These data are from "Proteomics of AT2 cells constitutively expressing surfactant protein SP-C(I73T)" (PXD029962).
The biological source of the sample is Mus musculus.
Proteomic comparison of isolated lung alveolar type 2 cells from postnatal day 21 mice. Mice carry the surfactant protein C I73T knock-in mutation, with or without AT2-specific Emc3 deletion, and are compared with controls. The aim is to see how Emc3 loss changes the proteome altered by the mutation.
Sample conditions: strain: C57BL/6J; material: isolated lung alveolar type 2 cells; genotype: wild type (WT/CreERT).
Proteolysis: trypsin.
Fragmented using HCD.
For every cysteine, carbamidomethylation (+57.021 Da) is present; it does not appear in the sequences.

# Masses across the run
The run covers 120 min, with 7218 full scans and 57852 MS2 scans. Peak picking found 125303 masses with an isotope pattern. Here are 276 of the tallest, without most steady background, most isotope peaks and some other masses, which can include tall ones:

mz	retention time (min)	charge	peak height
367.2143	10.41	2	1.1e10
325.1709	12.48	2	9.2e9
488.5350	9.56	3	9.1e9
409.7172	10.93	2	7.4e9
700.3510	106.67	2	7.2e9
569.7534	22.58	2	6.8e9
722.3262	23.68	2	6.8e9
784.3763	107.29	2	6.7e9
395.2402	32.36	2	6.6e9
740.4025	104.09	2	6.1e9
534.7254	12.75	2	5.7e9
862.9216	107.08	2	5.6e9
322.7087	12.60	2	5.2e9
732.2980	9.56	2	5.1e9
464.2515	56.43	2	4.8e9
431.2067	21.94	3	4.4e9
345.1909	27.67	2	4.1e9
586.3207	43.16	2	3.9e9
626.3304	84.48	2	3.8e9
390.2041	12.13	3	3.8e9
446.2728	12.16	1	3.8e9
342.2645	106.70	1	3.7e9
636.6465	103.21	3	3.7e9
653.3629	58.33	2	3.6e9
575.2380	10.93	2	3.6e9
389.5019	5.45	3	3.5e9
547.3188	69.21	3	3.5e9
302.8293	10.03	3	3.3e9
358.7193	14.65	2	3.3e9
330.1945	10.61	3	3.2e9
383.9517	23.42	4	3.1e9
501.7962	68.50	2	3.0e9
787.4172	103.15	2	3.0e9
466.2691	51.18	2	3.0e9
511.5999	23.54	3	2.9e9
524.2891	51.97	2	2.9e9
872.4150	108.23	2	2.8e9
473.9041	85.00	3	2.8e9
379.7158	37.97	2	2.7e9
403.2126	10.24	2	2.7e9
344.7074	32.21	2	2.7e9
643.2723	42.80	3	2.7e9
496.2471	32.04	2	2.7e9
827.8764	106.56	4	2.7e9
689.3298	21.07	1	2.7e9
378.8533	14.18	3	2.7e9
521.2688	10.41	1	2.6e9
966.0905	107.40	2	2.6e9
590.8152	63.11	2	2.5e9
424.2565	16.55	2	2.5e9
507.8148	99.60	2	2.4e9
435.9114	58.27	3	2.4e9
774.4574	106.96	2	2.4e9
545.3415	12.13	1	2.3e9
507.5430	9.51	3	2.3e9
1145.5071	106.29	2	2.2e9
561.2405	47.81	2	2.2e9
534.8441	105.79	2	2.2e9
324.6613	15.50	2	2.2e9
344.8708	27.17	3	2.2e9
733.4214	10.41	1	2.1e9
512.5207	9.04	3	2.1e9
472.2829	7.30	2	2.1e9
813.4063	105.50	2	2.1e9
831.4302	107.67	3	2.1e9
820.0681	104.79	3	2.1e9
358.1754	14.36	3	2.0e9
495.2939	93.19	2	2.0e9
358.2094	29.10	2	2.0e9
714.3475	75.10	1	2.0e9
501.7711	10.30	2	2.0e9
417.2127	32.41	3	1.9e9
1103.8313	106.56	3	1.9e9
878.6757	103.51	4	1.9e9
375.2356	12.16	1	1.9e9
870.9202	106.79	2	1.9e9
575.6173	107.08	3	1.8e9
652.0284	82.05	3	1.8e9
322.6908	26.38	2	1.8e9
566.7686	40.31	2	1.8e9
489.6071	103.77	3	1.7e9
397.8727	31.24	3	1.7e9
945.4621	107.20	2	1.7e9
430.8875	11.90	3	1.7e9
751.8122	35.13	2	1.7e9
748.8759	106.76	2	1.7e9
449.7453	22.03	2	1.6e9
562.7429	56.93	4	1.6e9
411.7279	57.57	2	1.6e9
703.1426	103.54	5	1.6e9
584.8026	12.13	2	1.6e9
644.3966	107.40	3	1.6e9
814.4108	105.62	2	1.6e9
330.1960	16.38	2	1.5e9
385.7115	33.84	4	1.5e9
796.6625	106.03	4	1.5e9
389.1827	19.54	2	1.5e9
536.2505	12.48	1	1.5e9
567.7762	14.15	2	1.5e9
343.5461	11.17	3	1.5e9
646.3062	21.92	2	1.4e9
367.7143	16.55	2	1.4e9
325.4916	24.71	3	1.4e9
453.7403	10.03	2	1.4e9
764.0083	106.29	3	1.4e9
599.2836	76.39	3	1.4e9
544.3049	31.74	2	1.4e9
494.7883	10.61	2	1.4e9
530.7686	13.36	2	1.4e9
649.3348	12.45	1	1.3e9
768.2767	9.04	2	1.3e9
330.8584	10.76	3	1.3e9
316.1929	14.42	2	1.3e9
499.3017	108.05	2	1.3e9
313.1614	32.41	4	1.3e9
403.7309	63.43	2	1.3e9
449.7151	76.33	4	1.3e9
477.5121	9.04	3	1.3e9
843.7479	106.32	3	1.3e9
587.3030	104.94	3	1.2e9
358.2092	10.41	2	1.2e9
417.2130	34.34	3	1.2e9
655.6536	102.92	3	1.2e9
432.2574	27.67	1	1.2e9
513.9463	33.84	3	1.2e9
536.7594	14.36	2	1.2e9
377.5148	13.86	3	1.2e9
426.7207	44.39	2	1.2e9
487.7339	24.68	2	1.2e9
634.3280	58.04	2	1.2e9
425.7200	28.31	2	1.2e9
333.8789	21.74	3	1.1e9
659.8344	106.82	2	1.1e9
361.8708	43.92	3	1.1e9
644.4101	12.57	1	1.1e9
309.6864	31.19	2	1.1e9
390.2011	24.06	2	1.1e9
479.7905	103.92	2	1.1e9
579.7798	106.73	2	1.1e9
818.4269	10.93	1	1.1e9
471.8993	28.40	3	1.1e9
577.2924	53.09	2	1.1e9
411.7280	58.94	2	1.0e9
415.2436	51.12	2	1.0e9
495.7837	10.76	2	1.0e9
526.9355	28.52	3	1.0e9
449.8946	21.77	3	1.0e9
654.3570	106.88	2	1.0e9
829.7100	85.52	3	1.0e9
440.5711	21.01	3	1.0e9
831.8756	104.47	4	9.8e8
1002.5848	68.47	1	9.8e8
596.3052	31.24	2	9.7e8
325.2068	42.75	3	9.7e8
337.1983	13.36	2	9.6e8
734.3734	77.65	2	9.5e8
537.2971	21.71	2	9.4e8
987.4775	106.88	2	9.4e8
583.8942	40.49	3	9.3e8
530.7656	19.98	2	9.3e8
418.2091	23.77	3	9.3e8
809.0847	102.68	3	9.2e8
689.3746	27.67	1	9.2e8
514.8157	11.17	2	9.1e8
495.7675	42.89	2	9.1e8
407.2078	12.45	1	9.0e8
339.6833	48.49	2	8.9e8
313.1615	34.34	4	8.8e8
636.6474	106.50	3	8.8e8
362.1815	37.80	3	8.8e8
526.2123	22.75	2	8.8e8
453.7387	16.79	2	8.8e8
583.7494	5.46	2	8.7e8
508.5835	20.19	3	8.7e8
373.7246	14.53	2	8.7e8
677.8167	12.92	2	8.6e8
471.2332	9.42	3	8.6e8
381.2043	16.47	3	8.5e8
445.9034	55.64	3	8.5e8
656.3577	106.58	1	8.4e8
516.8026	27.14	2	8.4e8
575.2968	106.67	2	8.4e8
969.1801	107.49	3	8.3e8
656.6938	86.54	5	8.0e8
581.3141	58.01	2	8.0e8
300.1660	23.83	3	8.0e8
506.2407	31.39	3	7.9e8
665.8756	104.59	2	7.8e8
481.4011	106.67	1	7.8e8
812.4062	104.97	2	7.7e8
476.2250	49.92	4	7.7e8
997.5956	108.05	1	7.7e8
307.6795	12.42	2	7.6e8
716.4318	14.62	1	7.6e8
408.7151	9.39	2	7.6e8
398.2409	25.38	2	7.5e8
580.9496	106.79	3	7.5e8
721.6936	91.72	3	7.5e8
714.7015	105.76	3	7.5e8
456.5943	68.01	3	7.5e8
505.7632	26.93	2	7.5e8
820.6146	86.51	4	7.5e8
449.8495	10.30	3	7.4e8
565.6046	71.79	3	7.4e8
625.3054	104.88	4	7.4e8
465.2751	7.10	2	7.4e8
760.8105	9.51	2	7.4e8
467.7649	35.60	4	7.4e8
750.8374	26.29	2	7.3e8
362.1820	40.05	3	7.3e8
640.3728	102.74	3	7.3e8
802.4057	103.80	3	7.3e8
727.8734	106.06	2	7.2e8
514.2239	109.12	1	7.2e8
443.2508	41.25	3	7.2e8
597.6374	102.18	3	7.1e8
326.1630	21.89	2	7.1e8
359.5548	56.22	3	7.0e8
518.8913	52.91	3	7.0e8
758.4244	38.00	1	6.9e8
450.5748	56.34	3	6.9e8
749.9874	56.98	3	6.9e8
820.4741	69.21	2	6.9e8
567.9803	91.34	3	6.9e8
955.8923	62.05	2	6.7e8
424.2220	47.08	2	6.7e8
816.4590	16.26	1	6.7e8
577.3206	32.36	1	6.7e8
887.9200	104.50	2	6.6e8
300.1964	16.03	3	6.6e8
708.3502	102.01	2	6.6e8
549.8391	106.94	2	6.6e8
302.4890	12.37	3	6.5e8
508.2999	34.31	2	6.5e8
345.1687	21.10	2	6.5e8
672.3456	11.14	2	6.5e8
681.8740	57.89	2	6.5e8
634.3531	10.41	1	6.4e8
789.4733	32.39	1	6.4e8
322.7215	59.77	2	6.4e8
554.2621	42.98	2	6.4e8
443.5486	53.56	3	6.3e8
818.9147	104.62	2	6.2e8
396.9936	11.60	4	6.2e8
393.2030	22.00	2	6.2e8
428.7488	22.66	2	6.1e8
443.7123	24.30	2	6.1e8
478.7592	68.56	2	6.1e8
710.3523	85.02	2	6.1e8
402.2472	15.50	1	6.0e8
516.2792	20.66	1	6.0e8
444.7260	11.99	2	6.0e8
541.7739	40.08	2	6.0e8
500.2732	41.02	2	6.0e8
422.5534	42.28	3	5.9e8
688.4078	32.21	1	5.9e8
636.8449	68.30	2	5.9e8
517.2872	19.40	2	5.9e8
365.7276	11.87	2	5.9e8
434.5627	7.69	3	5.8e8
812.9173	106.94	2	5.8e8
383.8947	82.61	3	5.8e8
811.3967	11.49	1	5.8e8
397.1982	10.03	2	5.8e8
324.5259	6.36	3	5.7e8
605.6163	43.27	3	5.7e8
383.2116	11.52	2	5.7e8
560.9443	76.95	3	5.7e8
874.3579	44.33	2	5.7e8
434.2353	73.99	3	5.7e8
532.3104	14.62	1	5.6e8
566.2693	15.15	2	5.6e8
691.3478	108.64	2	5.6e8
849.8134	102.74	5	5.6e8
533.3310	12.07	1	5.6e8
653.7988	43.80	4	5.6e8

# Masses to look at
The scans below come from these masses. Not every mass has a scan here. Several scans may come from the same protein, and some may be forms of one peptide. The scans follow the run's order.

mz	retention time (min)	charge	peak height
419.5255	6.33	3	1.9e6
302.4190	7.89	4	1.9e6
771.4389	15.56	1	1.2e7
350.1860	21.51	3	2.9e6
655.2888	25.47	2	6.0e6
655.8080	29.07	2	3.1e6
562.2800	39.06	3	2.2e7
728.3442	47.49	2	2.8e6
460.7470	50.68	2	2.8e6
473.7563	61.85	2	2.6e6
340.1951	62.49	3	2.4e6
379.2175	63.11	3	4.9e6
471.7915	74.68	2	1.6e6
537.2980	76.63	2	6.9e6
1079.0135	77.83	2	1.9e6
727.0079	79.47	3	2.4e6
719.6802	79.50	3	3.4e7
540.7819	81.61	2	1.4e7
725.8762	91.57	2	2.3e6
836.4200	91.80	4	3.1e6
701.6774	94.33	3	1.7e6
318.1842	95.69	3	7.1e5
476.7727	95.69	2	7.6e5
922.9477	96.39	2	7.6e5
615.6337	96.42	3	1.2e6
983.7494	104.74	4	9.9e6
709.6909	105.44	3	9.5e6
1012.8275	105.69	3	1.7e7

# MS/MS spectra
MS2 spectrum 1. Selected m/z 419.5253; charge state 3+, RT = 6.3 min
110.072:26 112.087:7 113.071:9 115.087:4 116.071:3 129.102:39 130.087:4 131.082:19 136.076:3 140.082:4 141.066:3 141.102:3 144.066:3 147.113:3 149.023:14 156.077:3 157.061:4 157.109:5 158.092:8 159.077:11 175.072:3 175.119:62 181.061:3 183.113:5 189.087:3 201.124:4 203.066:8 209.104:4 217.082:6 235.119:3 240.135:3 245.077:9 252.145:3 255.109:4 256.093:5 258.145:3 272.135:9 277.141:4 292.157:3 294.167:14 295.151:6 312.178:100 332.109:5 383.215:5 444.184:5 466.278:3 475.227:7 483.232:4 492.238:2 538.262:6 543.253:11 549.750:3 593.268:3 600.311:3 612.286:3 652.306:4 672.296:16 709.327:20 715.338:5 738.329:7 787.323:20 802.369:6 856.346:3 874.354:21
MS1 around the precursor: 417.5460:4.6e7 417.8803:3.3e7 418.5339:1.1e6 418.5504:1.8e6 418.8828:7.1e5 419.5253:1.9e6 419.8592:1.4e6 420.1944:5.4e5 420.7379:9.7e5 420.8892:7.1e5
Putative peptide: ASDEVGDRDHR (confidence 0.99)
Source protein: Alpha-taxilin (Txlna, Q6PAM1)
Annotated peaks:
  175.119 y1
  312.178 y2
  292.157 y4(2+)
  492.238 y8(2+)
  549.750 y9(2+)
  593.268 y10(2+)
  159.077 b2
  157.109 y1-H2O
  158.092 y1-NH3
  294.167 y2-H2O
  295.151 y2-NH3
  738.329 y6-NH3
  483.232 y8-H2O(2+)
  141.066 b2-H2O
  256.093 b3-H2O
  131.082 a2
  175.072 int. SD-CO
  203.066 int. SD
  217.082 int. DE-CO
  245.077 int. DE
  272.135 int. DR
  332.109 int. SDE
  444.184 int. GDRD
  110.072 Imm-H
  112.087 Imm-R-NH3

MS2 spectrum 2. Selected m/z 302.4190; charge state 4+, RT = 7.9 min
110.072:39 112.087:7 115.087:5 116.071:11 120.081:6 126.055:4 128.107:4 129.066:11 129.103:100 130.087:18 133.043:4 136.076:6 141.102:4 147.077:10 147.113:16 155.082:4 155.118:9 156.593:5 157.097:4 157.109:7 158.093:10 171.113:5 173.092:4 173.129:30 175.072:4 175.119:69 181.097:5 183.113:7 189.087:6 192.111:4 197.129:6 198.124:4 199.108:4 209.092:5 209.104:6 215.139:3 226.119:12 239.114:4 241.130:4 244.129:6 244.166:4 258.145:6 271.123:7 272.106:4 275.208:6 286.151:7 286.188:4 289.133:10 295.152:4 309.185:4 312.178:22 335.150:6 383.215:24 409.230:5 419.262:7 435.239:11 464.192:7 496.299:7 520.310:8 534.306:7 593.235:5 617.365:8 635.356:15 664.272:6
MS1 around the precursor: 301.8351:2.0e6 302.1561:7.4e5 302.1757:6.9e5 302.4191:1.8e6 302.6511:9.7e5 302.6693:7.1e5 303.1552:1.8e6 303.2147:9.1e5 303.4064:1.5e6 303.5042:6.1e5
Putative peptide: GATVDKTVCKK (confidence 0.90)
Source protein: Pre-mRNA-processing-splicing factor 8 (Prpf8, Q99PV0)
Annotated peaks:
  147.113 y1
  275.208 y2
  435.239 y3
  534.306 y4
  635.356 y5
  129.066 b2
  129.103 y1-H2O
  130.087 y1-NH3
  133.043 Imm-C(cam)

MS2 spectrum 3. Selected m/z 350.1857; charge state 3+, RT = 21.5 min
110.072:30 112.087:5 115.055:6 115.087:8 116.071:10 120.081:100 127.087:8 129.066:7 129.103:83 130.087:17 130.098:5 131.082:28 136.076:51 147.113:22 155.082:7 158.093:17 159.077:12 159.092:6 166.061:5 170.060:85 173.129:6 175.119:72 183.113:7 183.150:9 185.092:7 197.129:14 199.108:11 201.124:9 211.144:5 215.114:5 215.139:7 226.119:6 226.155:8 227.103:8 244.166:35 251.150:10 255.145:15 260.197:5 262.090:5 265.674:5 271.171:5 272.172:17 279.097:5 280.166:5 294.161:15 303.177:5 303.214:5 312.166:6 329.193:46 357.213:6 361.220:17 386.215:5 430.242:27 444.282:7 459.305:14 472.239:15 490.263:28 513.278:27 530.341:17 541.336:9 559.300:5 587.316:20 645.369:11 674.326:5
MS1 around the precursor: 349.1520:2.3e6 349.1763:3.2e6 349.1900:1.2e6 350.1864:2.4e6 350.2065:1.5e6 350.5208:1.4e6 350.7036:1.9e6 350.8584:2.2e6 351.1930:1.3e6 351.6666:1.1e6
Putative peptide: KVEDFTGPR (confidence 0.99)
Source protein: Adipocyte-related X-chromosome expressed sequence 1 (Arxes1, C0HK79)
Annotated peaks:
  175.119 y1
  272.172 y2
  329.193 y3
  430.242 y4
  357.213 b3
  472.239 b4
  158.093 y1-NH3
  255.145 y2-NH3
  312.166 y3-NH3
  559.300 y5-H2O
  674.326 y6-H2O
  211.144 b2-NH3
  112.087 Imm-R-NH3
  120.081 Imm-F

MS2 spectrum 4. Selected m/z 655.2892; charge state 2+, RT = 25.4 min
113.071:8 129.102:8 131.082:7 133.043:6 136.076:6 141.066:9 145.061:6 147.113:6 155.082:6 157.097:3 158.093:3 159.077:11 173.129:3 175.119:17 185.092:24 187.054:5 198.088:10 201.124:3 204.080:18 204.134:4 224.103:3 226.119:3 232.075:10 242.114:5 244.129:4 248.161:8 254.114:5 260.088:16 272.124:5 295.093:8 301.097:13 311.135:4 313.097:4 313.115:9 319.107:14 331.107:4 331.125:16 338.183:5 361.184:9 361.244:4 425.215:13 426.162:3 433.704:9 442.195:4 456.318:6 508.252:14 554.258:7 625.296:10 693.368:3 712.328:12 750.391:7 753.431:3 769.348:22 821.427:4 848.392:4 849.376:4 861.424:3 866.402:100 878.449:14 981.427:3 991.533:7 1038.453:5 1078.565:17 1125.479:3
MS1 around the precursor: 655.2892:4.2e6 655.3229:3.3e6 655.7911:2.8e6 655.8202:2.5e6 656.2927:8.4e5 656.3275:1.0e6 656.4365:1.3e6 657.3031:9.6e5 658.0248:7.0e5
Putative peptide: (ac)-AASGDPGSAESYR (confidence 0.99)
Source protein: Adenylosuccinate lyase (Adsl, P54822)
Annotated peaks:
  175.119 y1
  338.183 y2
  425.215 y3
  554.258 y4
  625.296 y5
  712.328 y6
  769.348 y7
  866.402 y8
  433.704 y8(2+)
  981.427 y9
  1038.453 y10
  1125.479 y11
  185.092 b2
  272.124 b3
  158.093 y1-NH3
  848.392 y8-H2O
  849.376 y8-NH3
  254.114 b3-H2O
  311.135 b4-H2O
  426.162 b5-H2O
  157.097 a2
  244.129 a3
  131.082 int. AS-CO
  141.066 int. AS-H2O
  145.061 int. SG
  155.082 int. PG
  159.077 int. AS
  224.103 int. PGS-H2O
  242.114 int. PGS
  260.088 int. SGD
  331.125 int. ASGD
  442.195 int. PGSAE
  136.076 Imm-Y

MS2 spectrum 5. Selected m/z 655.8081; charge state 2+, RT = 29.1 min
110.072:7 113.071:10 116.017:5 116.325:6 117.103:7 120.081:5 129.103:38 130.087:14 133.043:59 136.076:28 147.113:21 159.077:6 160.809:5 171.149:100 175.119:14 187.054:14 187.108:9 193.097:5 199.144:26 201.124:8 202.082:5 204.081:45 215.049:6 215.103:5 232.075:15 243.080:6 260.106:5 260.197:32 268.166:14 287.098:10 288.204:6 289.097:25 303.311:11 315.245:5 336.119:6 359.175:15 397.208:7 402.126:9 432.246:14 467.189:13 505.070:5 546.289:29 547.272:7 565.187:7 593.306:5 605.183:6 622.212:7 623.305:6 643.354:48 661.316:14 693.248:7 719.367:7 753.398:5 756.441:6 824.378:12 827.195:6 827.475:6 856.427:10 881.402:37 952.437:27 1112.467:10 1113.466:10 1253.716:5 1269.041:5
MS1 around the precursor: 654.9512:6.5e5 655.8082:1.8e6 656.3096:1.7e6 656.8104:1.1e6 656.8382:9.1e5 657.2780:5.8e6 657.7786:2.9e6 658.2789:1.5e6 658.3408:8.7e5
Putative peptide: VVCAGYDNGDIK (confidence 0.99)
Source protein: Dynein axonemal assembly factor 10 (Dnaaf10, Q8BGF3)
Annotated peaks:
  147.113 y1
  260.197 y2
  432.246 y4
  546.289 y5
  661.316 y6
  824.378 y7
  881.402 y8
  952.437 y9
  1112.467 y10
  199.144 b2
  359.175 b3
  129.103 y1-H2O
  130.087 y1-NH3
  171.149 a2
  204.081 int. CA-CO
  232.075 int. CA
  260.106 int. VC
  287.098 int. DNG
  289.097 int. CAG
  336.119 int. GYD
  402.126 int. DNGD
  133.043 Imm-C(cam)
  136.076 Imm-Y
  1113.466 y10 13C

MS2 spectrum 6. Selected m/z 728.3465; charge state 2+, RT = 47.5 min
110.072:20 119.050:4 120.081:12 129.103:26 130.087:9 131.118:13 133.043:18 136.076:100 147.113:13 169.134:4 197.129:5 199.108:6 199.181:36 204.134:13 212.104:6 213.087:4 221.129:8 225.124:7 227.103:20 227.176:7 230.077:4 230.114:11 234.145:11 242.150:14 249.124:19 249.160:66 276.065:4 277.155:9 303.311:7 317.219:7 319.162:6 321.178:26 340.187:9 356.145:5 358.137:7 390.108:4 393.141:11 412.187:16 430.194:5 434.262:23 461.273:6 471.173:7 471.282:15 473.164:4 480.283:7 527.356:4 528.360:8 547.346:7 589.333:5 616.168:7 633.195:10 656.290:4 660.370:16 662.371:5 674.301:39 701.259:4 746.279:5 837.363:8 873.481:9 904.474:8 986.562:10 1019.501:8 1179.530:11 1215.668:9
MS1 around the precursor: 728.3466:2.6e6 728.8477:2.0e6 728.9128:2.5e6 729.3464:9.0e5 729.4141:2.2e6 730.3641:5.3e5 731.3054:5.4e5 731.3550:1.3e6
Putative peptide: YICDNQDLISSK (confidence 0.75)
Annotated peaks:
  147.113 y1
  234.145 y2
  321.178 y3
  434.262 y4
  547.346 y5
  662.371 y6
  904.474 y8
  1019.501 y9
  1179.530 y10
  277.155 b2
  129.103 y1-H2O
  130.087 y1-NH3
  249.160 a2
  358.137 int. DNQ
  390.108 int. CDN
  473.164 int. DNQD
  133.043 Imm-C(cam)
  136.076 Imm-Y

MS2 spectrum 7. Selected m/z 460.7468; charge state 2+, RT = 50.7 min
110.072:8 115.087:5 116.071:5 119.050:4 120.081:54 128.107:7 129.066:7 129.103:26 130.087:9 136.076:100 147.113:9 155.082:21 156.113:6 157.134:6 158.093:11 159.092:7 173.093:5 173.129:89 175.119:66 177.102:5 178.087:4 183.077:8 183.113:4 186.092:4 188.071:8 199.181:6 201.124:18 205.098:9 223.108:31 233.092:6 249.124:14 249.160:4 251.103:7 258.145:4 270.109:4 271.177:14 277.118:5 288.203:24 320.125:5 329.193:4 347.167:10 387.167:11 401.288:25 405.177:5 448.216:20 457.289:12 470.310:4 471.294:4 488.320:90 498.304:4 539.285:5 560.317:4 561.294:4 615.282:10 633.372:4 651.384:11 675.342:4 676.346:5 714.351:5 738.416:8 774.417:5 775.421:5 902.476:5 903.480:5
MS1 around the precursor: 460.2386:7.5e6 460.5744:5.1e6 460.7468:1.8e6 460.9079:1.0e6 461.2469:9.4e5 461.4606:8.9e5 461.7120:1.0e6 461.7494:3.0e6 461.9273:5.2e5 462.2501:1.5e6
Putative peptide: unidentified

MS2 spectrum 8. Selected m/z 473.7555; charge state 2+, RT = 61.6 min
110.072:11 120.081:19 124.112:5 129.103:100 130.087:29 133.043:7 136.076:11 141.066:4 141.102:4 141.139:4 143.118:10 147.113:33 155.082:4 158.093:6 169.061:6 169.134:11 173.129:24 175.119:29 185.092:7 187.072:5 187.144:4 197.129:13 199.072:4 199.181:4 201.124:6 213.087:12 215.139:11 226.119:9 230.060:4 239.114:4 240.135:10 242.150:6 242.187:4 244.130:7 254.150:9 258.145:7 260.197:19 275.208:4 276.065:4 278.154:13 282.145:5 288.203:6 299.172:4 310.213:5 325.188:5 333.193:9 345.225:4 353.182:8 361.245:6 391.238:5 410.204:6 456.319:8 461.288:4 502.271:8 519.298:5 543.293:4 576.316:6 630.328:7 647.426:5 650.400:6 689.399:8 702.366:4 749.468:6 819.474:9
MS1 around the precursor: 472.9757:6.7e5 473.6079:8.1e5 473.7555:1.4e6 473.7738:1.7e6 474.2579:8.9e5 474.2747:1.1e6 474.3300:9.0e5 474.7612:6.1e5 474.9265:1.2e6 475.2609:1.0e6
Putative peptide: EGLQQLMK (confidence 0.95)
Source protein: Protein Niban 1 (Niban1, Q3UW53)
Annotated peaks:
  147.113 y1
  278.154 y2
  391.238 y3
  519.298 y4
  187.072 b2
  129.103 y1-H2O
  130.087 y1-NH3
  502.271 y4-NH3
  630.328 y5-NH3
  169.061 b2-H2O
  282.145 b3-H2O
  410.204 b4-H2O

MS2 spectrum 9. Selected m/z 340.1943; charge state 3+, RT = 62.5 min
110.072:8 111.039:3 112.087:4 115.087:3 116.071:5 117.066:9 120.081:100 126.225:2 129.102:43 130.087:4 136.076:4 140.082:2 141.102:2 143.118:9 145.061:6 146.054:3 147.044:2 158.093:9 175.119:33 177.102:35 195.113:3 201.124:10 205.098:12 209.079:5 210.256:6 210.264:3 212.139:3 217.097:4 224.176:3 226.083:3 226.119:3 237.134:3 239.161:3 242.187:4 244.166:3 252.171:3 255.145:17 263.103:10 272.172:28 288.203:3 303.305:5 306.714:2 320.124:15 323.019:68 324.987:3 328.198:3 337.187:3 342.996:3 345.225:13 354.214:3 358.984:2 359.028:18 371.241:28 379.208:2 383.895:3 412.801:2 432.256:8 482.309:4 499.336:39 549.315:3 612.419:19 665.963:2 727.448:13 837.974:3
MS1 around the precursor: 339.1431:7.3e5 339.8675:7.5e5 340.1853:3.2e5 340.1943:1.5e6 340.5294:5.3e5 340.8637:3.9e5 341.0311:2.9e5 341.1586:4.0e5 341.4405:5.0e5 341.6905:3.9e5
Putative peptide: SGFDIKVPR (confidence 0.99)
Source protein: Cytoplasmic FMR1-interacting protein 1 (Cyfip1, Q7TMB8)
Annotated peaks:
  175.119 y1
  272.172 y2
  371.241 y3
  499.336 y4
  612.419 y5
  306.714 y5(2+)
  727.448 y6
  145.061 b2
  158.093 y1-NH3
  255.145 y2-NH3
  354.214 y3-NH3
  482.309 y4-NH3
  117.066 a2
  177.102 int. GF-CO
  205.098 int. GF
  242.187 int. IK
  263.103 int. FD
  320.124 int. GFD
  112.087 Imm-R-NH3
  120.081 Imm-F

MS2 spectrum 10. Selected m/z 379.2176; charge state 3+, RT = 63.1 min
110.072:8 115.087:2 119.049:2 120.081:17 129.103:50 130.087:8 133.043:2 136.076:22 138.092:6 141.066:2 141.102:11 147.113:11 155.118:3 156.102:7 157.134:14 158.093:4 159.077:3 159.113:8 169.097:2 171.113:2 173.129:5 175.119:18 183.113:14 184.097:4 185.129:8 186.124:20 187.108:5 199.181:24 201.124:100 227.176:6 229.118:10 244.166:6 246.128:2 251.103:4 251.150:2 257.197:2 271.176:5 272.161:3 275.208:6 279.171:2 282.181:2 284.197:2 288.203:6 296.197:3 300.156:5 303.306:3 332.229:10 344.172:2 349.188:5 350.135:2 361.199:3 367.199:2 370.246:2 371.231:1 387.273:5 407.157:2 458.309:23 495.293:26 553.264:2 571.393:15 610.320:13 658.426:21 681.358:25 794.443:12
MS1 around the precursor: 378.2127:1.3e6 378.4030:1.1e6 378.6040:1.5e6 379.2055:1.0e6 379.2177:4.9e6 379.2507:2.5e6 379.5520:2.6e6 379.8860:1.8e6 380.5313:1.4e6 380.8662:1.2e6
Putative peptide: DLILADYGKK (confidence 0.99)
Source protein: Pre-mRNA-processing-splicing factor 8 (Prpf8, Q99PV0)
Annotated peaks:
  147.113 y1
  275.208 y2
  332.229 y3
  495.293 y4
  610.320 y5
  681.358 y6
  794.443 y7
  229.118 b2
  129.103 y1-H2O
  130.087 y1-NH3
  257.197 y2-H2O
  201.124 a2
  300.156 int. LAD
  349.188 int. YGK
  350.135 int. ADY
  407.157 int. ADYG
  136.076 Imm-Y

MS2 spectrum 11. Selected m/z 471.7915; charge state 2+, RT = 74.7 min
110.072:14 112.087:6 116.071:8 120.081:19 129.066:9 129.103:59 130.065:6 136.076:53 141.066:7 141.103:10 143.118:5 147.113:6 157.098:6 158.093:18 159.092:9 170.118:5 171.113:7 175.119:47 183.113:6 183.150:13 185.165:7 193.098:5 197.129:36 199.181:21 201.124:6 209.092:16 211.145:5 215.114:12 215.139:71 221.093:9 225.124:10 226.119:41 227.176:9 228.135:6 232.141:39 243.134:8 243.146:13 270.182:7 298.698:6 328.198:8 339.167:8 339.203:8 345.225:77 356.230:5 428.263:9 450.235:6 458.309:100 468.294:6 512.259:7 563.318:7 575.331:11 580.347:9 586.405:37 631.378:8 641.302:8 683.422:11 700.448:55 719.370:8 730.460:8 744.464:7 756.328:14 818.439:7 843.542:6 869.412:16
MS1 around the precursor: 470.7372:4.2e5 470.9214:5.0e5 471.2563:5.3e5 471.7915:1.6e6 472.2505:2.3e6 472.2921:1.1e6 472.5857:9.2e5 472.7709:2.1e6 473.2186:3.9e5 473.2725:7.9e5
Putative peptide: ELNKLLGR (confidence 0.99)
Source protein: Histone H2A.J (H2aj, Q8R1M2) (or a close relative)
Annotated peaks:
  175.119 y1
  232.141 y2
  345.225 y3
  458.309 y4
  586.405 y5
  700.448 y6
  243.134 b2
  158.093 y1-NH3
  215.114 y2-NH3
  328.198 y3-NH3
  683.422 y6-NH3
  225.124 b2-H2O
  339.167 b3-H2O
  580.347 b5-H2O
  215.139 a2
  143.118 int. LG-CO
  171.113 int. LG
  199.181 int. LL-CO
  227.176 int. LL
  228.135 int. LN
  243.146 int. NK
  356.230 int. LNK
  112.087 Imm-R-NH3

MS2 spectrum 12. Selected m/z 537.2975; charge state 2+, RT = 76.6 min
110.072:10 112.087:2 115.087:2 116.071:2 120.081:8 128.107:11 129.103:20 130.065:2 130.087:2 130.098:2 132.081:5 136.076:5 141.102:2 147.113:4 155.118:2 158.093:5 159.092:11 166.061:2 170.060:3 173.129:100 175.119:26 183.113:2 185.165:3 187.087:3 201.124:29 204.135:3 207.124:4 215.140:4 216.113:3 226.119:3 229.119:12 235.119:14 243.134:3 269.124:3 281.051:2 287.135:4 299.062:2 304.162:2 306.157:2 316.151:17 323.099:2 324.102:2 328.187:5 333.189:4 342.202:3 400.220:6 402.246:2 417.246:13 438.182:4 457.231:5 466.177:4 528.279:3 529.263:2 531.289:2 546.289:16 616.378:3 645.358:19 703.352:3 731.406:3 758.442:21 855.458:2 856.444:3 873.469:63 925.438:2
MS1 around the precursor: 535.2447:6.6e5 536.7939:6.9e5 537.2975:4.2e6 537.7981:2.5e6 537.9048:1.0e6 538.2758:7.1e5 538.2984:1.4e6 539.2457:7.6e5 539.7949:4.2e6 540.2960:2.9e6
Putative peptide: TVDLVELER (confidence 0.99)
Source protein: Mitochondrial-processing peptidase subunit alpha (Pmpca, Q9DC61)
Annotated peaks:
  175.119 y1
  304.162 y2
  417.246 y3
  546.289 y4
  645.358 y5
  758.442 y6
  873.469 y7
  201.124 b2
  316.151 b3
  158.093 y1-NH3
  287.135 y2-NH3
  400.220 y3-NH3
  528.279 y4-H2O
  529.263 y4-NH3
  855.458 y7-H2O
  856.444 y7-NH3
  183.113 b2-H2O
  173.129 a2
  215.140 int. EL-CO
  229.119 int. DL
  243.134 int. EL
  328.187 int. VDL
  342.202 int. LVE
  457.231 int. DLVE
  112.087 Imm-R-NH3

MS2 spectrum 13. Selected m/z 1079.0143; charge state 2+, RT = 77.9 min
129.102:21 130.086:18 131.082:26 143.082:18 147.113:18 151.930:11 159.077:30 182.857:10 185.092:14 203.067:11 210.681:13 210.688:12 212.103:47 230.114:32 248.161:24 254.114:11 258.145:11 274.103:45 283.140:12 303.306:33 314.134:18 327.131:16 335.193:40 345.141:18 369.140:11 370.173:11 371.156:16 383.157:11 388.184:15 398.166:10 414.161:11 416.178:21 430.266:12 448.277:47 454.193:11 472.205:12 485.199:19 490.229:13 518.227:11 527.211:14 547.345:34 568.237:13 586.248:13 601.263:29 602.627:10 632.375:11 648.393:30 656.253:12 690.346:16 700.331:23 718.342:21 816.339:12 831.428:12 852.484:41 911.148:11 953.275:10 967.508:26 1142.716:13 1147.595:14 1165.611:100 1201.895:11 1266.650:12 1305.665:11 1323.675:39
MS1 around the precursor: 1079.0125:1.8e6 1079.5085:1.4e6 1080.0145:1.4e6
Putative peptide: AASADSTTEGTPTDGFTVLSTK (confidence 0.99)
Source protein: Core histone macro-H2A.1 (Macroh2a1, Q9QZQ8)
Annotated peaks:
  147.113 y1
  248.161 y2
  335.193 y3
  448.277 y4
  547.345 y5
  648.393 y6
  852.484 y8
  967.508 y9
  1165.611 y11
  1266.650 y12
  1323.675 y13
  143.082 b2
  230.114 b3
  416.178 b5
  129.102 y1-H2O
  130.086 y1-NH3
  430.266 y4-H2O
  1147.595 y11-H2O
  1305.665 y13-H2O
  212.103 b3-H2O
  283.140 b4-H2O
  398.166 b5-H2O
  485.199 b6-H2O
  586.248 b7-H2O
  816.339 b9-H2O
  388.184 a5
  131.082 int. AS-CO
  159.077 int. AS
  203.067 int. DS
  274.103 int. SAD
  314.134 int. PTD
  345.141 int. ASAD
  371.156 int. PTDG
  518.227 int. PTDGF

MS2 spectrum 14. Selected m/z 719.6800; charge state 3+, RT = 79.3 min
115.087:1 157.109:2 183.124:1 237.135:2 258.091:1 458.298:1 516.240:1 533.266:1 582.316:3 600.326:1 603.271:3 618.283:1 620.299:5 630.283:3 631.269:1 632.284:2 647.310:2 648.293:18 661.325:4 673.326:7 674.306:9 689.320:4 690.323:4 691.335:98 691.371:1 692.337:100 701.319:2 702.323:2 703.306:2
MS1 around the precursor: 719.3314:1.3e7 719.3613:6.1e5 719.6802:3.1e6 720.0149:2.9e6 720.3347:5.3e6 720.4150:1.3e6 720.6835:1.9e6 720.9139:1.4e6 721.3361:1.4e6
Putative peptide: AASADSTTEGTPTDGFTVLSTK (confidence 0.50); or RPDFASSGQWEVYTQSNGK (confidence 0.05)
Different peptides fit this precursor.
Source protein: Core histone macro-H2A.1 (Macroh2a1, Q9QZQ8), if the peptide is right
Annotated peaks, taking the likeliest candidate:
  115.087 a2

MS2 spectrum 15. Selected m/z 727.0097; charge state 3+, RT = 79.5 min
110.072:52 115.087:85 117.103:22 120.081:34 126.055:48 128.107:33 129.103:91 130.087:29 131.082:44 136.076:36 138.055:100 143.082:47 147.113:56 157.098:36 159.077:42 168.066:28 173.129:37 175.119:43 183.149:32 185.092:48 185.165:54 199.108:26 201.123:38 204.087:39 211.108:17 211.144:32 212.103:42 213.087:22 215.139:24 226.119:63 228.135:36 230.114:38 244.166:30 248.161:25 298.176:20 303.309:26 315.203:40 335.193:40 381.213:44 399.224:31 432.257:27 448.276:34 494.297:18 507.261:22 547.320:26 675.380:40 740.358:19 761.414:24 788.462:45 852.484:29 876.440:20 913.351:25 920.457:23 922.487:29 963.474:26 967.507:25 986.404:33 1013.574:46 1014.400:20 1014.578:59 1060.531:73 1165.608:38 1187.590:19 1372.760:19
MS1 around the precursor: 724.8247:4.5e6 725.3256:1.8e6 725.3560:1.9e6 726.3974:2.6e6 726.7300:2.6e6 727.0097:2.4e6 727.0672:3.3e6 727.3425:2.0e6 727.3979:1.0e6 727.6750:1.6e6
Putative peptide: AASADSTTEGTPTDGFTVLSTK and a sodium ion in place of a proton (+21.982 Da), position not fixed by the fragments (confidence 0.40)
Source protein: Core histone macro-H2A.1 (Macroh2a1, Q9QZQ8), if the peptide is right
Annotated peaks:
  147.113 y1
  248.161 y2
  335.193 y3
  448.276 y4
  852.484 y8
  967.507 y9
  1165.608 y11
  143.082 b2
  230.114 b3
  913.351 b10
  1014.400 b11
  129.103 y1-H2O
  130.087 y1-NH3
  212.103 b3-H2O
  115.087 a2
  986.404 a11
  120.081 Imm-F

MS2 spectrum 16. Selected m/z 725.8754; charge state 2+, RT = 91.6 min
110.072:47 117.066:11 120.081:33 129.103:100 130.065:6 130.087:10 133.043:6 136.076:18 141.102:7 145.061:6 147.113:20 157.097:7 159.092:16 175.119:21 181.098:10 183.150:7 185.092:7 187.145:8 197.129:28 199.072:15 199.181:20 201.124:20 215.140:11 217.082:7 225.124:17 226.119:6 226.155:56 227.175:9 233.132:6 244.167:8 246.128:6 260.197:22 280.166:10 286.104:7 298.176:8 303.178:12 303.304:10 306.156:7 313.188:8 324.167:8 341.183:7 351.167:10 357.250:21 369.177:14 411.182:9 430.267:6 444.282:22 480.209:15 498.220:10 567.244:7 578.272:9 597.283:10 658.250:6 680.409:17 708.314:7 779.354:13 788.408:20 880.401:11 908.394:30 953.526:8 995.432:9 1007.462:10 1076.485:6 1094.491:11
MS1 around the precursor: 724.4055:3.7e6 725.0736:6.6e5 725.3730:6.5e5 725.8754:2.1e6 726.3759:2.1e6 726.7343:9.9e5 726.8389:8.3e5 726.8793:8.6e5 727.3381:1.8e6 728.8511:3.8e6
Putative peptide: (pyro)-QLGSECLHVSPKI (confidence 0.99)
Source protein: Acyl-coenzyme A thioesterase 1 (Acot1, O55137)
Annotated peaks:
  260.197 y2
  357.250 y3
  444.282 y4
  680.409 y6
  953.526 y8
  225.124 b2
  369.177 b4
  498.220 b5
  658.250 b6
  908.394 b8
  1007.462 b9
  1094.491 b10
  351.167 b4-H2O
  480.209 b5-H2O
  1076.485 b10-H2O
  197.129 a2
  341.183 a4
  880.401 a8
  306.156 int. HVS-H2O
  313.188 int. SPK
  324.167 int. HVS
  411.182 int. CLH
  110.072 Imm-H
  133.043 Imm-C(cam)

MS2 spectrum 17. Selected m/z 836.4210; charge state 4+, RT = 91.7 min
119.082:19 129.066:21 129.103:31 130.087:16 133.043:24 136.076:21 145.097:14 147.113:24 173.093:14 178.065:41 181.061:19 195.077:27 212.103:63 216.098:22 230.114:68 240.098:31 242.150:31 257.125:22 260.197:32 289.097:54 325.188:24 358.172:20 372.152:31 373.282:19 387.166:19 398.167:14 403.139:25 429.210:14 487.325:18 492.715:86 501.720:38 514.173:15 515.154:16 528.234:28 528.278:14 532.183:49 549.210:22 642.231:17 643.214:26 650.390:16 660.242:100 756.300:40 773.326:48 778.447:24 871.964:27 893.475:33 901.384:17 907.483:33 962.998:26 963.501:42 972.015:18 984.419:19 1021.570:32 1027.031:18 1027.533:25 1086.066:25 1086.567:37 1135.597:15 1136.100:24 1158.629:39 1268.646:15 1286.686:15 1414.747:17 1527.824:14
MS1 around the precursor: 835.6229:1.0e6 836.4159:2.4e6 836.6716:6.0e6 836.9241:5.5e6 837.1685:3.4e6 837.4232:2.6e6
Putative peptide: CQNEQLQTAVTQQASQIQQHKDQYNLLK (confidence 0.99)
Source protein: General vesicular transport factor p115 (Uso1, Q9Z1Z0)
Annotated peaks:
  147.113 y1
  260.197 y2
  373.282 y3
  487.325 y4
  650.390 y5
  778.447 y6
  893.475 y7
  1021.570 y8
  1158.629 y9
  1286.686 y10
  1414.747 y11
  1527.824 y12
  871.964 y14(2+)
  907.483 y15(2+)
  1086.066 y18(2+)
  1135.597 y19(2+)
  289.097 b2
  403.139 b3
  532.183 b4
  660.242 b5
  773.326 b6
  901.384 b7
  129.103 y1-H2O
  130.087 y1-NH3
  962.998 y16-NH3(2+)
  1027.031 y17-NH3(2+)
  514.173 b4-H2O
  515.154 b4-NH3
  642.231 b5-H2O
  643.214 b5-NH3
  756.300 b6-NH3
  984.419 b8-H2O
  133.043 a1
  145.097 int. TA-CO
  173.093 int. TA
  212.103 int. QT-H2O
  216.098 int. SQ
  230.114 int. QT
  242.150 int. QL
  257.125 int. QQ
  358.172 int. TQQ
  372.152 int. QNE
  429.210 int. TQQA
  136.076 Imm-Y
  963.501 y16-NH3(2+) 13C
  1027.533 y17-NH3(2+) 13C
  1086.567 y18(2+) 13C
  1136.100 y19(2+) 13C

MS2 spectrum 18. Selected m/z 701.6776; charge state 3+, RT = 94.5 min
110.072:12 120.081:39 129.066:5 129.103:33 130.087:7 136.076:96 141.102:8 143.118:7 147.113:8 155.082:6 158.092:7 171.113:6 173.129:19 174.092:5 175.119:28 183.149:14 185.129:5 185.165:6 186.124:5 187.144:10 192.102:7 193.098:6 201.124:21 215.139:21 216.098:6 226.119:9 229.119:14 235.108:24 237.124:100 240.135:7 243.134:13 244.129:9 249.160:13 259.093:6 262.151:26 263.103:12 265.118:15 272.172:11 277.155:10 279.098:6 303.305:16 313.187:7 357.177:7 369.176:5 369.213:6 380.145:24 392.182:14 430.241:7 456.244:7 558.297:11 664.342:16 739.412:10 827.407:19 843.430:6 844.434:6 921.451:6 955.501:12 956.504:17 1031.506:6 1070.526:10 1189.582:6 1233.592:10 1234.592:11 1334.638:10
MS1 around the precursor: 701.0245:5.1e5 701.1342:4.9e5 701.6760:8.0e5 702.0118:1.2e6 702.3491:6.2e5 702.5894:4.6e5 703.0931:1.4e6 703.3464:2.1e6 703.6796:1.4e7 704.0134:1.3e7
Putative peptide: TYDLYITYDKYYQTPR (confidence 0.99)
Source protein: Ubiquitin-like-conjugating enzyme ATG3 (Atg3, Q9CPX6)
Annotated peaks:
  175.119 y1
  272.172 y2
  664.342 y5
  827.407 y6
  955.501 y7
  1070.526 y8
  1233.592 y9
  1334.638 y10
  265.118 b2
  380.145 b3
  158.092 y1-NH3
  237.124 a2
  392.182 int. YDL
  136.076 Imm-Y
  1234.592 y9 13C

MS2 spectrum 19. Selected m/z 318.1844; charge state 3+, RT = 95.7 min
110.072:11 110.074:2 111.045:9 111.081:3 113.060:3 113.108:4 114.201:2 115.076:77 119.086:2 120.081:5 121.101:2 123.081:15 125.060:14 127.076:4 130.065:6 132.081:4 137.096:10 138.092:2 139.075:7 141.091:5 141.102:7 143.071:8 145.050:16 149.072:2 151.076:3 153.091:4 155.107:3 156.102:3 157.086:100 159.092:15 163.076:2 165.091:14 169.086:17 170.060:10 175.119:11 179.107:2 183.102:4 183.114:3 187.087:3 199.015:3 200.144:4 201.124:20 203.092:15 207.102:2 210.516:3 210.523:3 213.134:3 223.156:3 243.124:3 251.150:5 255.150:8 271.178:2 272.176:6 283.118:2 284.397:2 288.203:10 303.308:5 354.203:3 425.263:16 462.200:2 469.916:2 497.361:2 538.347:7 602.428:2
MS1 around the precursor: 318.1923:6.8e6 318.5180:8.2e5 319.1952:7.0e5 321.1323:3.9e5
Putative peptide: DLWLHIR (confidence 0.90)
Source protein: Glutamyl aminopeptidase (Enpep, P16406)
Annotated peaks:
  175.119 y1
  288.203 y2
  425.263 y3
  213.134 y3(2+)
  538.347 y4
  271.178 y2-NH3
  354.203 y5-NH3(2+)
  201.124 a2
  110.072 Imm-H
  159.092 Imm-W

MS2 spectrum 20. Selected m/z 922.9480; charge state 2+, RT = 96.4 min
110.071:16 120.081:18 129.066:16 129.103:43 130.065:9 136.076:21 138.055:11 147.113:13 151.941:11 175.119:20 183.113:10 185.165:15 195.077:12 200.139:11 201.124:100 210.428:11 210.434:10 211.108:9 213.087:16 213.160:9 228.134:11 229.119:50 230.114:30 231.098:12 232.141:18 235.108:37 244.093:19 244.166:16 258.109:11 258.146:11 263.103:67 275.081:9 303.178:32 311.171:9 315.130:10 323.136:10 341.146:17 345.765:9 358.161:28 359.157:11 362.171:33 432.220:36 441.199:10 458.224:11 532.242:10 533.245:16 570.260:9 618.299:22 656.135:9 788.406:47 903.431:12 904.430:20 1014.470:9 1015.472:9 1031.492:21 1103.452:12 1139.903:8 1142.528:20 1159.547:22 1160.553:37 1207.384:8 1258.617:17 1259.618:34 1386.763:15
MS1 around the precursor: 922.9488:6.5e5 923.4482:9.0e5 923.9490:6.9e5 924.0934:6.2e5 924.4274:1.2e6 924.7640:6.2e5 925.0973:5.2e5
Putative peptide: DIETQVQQDGLWEAGR (confidence 0.99)
Source protein: GDH/6PGL endoplasmic bifunctional protein (H6pd, Q8CFX1)
Annotated peaks:
  175.119 y1
  232.141 y2
  303.178 y3
  432.220 y4
  618.299 y5
  788.406 y7
  903.431 y8
  1031.492 y9
  1159.547 y10
  1258.617 y11
  229.119 b2
  358.161 b3
  1014.470 y9-NH3
  1142.528 y10-NH3
  211.108 b2-H2O
  441.199 b4-H2O
  201.124 a2
  258.109 int. EAG
  341.146 int. ETQ-H2O
  359.157 int. ETQ
  458.224 int. ETQV
  1015.472 y9-NH3 13C

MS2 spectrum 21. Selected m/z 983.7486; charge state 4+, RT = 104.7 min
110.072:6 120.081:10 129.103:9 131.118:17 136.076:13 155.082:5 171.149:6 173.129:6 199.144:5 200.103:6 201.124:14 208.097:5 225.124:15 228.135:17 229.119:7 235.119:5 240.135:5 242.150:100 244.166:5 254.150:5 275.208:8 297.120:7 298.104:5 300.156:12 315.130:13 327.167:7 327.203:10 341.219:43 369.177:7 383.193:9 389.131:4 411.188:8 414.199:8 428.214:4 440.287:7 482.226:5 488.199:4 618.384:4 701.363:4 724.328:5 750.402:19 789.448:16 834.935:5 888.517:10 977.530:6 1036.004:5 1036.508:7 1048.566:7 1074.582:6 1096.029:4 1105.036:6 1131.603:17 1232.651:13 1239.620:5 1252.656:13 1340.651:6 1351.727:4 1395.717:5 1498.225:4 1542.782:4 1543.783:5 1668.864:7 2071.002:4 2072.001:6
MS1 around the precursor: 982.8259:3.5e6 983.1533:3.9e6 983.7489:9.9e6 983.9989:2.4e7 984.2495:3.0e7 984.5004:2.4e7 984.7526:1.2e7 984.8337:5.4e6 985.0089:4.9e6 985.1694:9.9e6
Putative peptide: LQVVQADIASIDSDAVVHPTNTDFYTGGEVGNTLEKK (confidence 0.90)
Source protein: Core histone macro-H2A.1 (Macroh2a1, Q9QZQ8)
Annotated peaks:
  275.208 y2
  618.384 y5
  789.448 y7
  888.517 y8
  1074.582 y10
  1131.603 y11
  1232.651 y12
  1395.717 y13
  1542.782 y14
  2071.002 y19
  1036.004 y19(2+)
  242.150 b2
  341.219 b3
  440.287 b4
  129.103 y1-H2O
  1096.029 y20-NH3(2+)
  225.124 b2-NH3
  171.149 int. VV-CO
  173.129 int. SI-CO
  199.144 int. VV
  200.103 int. QA
  201.124 int. SI
  228.135 int. QV
  229.119 int. DI
  235.119 int. HP
  300.156 int. ADI
  315.130 int. QAD
  327.203 int. QVV
  389.131 int. DSDA
  414.199 int. VQAD
  428.214 int. QADI
  110.072 Imm-H
  120.081 Imm-F
  136.076 Imm-Y
  1036.508 y19(2+) 13C
  1543.783 y14 13C
  2072.001 y19 13C

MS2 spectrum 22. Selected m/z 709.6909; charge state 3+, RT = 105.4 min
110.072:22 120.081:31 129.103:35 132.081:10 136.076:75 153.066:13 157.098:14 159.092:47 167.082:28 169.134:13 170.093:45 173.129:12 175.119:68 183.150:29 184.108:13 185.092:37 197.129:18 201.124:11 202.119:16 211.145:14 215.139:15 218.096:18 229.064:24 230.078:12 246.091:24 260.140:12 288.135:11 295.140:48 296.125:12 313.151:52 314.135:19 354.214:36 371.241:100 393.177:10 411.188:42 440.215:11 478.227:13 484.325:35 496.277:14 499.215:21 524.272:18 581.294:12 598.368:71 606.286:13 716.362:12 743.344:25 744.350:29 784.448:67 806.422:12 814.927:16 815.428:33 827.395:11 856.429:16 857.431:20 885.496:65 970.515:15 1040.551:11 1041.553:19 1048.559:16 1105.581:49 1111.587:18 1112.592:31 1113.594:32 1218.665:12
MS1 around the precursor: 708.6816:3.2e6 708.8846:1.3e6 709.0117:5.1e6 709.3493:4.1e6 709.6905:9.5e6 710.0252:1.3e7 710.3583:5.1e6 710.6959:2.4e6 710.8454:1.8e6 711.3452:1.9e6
Putative peptide: ADPSQPPSELGYTWNIPVR (confidence 0.99)
Source protein: Glutamyl aminopeptidase (Enpep, P16406)
Annotated peaks:
  175.119 y1
  371.241 y3
  484.325 y4
  598.368 y5
  784.448 y6
  885.496 y7
  1048.559 y8
  1105.581 y9
  1218.665 y10
  814.927 y14(2+)
  499.215 b5
  354.214 y3-NH3
  157.098 int. PS-CO
  167.082 int. PS-H2O
  169.134 int. PV-CO
  183.150 int. IP-CO
  185.092 int. PS
  197.129 int. PV
  211.145 int. IP
  260.140 int. TW-CO
  288.135 int. TW
  295.140 int. PSQ-H2O
  296.125 int. PSE-H2O
  313.151 int. PSQ
  314.135 int. PSE
  411.188 int. PPSE
  524.272 int. PPSEL
  581.294 int. PPSELG
  136.076 Imm-Y
  159.092 Imm-W
Looks chimeric with: NMDPLNDNVAALLHQSTDR/3 at m/z 708.68, with b2 246.091, y4 478.227, y5 606.286, y6 743.344, y7 856.429, y9 1040.551, y10 1111.587

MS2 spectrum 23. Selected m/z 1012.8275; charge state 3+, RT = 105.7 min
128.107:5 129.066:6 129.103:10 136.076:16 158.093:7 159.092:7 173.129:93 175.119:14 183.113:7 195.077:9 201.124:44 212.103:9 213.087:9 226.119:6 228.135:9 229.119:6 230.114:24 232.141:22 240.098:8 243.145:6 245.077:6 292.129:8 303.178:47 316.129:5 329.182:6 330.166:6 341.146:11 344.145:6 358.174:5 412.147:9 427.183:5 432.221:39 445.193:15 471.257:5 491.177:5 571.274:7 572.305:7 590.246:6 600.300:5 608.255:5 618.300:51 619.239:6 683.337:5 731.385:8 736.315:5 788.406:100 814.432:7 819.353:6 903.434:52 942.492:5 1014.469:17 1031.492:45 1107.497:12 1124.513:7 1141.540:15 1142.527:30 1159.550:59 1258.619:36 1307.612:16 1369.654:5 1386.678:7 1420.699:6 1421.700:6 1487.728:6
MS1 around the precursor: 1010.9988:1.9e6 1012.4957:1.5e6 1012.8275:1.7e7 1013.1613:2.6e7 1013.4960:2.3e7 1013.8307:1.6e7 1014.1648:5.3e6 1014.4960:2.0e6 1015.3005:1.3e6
Relative to scan 20, the neutral mass is about 1191.58 Da heavier. The peaks in common include that scan's y3, y4, y5, y7, y8, y9, y10 and y11. Moved by the same mass: scan 20's b2 to 1420.699 (b12 here).
Putative peptide: TVEDYQTLNKDIETQVQQDGLWEAGR (confidence 0.99)
Source protein: GDH/6PGL endoplasmic bifunctional protein (H6pd, Q8CFX1)
Annotated peaks:
  175.119 y1
  232.141 y2
  303.178 y3
  432.221 y4
  618.300 y5
  731.385 y6
  788.406 y7
  903.434 y8
  1031.492 y9
  1159.550 y10
  1258.619 y11
  1386.678 y12
  1487.728 y13
  201.124 b2
  330.166 b3
  445.193 b4
  608.255 b5
  736.315 b6
  1307.612 b11
  1420.699 b12
  158.093 y1-NH3
  1014.469 y9-NH3
  1141.540 y10-H2O
  1142.527 y10-NH3
  571.274 y10-H2O(2+)
  1369.654 y12-NH3
  183.113 b2-H2O
  427.183 b4-H2O
  590.246 b5-H2O
  819.353 b7-H2O
  173.129 a2
  129.066 int. AG
  212.103 int. QT-H2O
  228.135 int. LN
  229.119 int. VE
  230.114 int. QT
  243.145 int. NK
  245.077 int. ED
  292.129 int. YQ
  316.129 int. WE
  329.182 int. TLN
  344.145 int. VED
  358.174 int. NKD
  471.257 int. LNKD
  136.076 Imm-Y
  159.092 Imm-W
  1421.700 b12 13C

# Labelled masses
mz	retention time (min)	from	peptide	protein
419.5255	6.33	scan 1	ASDEVGDRDHR	Txlna
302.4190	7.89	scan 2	GATVDKTVCKK	Prpf8
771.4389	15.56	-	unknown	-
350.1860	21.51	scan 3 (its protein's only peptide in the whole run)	KVEDFTGPR	Arxes1 (rests on one peptide)
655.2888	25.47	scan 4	(ac)-AASGDPGSAESYR	Adsl
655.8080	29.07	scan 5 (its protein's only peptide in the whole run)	VVCAGYDNGDIK	Dnaaf10 (rests on one peptide)
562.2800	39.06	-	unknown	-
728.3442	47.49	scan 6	YICDNQDLISSK (uncertain)	-
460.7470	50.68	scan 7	unknown	-
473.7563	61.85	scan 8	EGLQQLMK	Niban1
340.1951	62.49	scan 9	SGFDIKVPR	Cyfip1
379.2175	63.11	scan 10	DLILADYGKK	Prpf8
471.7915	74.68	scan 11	ELNKLLGR	H2aj (or a close relative)
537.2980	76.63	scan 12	TVDLVELER	Pmpca
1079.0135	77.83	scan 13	AASADSTTEGTPTDGFTVLSTK	Macroh2a1
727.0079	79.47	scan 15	AASADSTTEGTPTDGFTVLSTK and a sodium ion in place of a proton (+21.982 Da), position not fixed by the fragments (only a guess)	Macroh2a1, if the peptide is right
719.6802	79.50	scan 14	AASADSTTEGTPTDGFTVLSTK (only a guess)	Macroh2a1, if the peptide is right
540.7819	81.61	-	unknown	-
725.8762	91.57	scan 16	(pyro)-QLGSECLHVSPKI	Acot1
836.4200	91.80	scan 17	CQNEQLQTAVTQQASQIQQHKDQYNLLK	Uso1
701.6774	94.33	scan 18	TYDLYITYDKYYQTPR	Atg3
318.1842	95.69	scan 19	DLWLHIR	Enpep
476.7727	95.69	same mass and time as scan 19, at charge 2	DLWLHIR	Enpep
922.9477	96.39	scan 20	DIETQVQQDGLWEAGR	H6pd
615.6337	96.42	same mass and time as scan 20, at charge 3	DIETQVQQDGLWEAGR	H6pd
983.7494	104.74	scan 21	LQVVQADIASIDSDAVVHPTNTDFYTGGEVGNTLEKK	Macroh2a1
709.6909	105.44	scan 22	ADPSQPPSELGYTWNIPVR	Enpep
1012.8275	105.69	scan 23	TVEDYQTLNKDIETQVQQDGLWEAGR	H6pd

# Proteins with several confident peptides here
- Scans 2 and 10: 2 peptides of Pre-mRNA-processing-splicing factor 8 (Prpf8, Q99PV0). These scans cover residues 764-774 and 1985-1994 of its 2335 residues.
- Scans 13 and 21: 2 peptides of Core histone macro-H2A.1 (Macroh2a1, Q9QZQ8). These scans cover residues 168-189 and 197-233 of its 369 residues. Scans 14 and 15 may belong here too.
- Scans 19 and 22: 2 peptides of Glutamyl aminopeptidase (Enpep, P16406). These scans cover residues 123-129 and 558-576 of its 945 residues.
- Scans 20 and 23: 2 peptides of GDH/6PGL endoplasmic bifunctional protein (H6pd, Q8CFX1). These scans cover residues 110-135 of its 789 residues.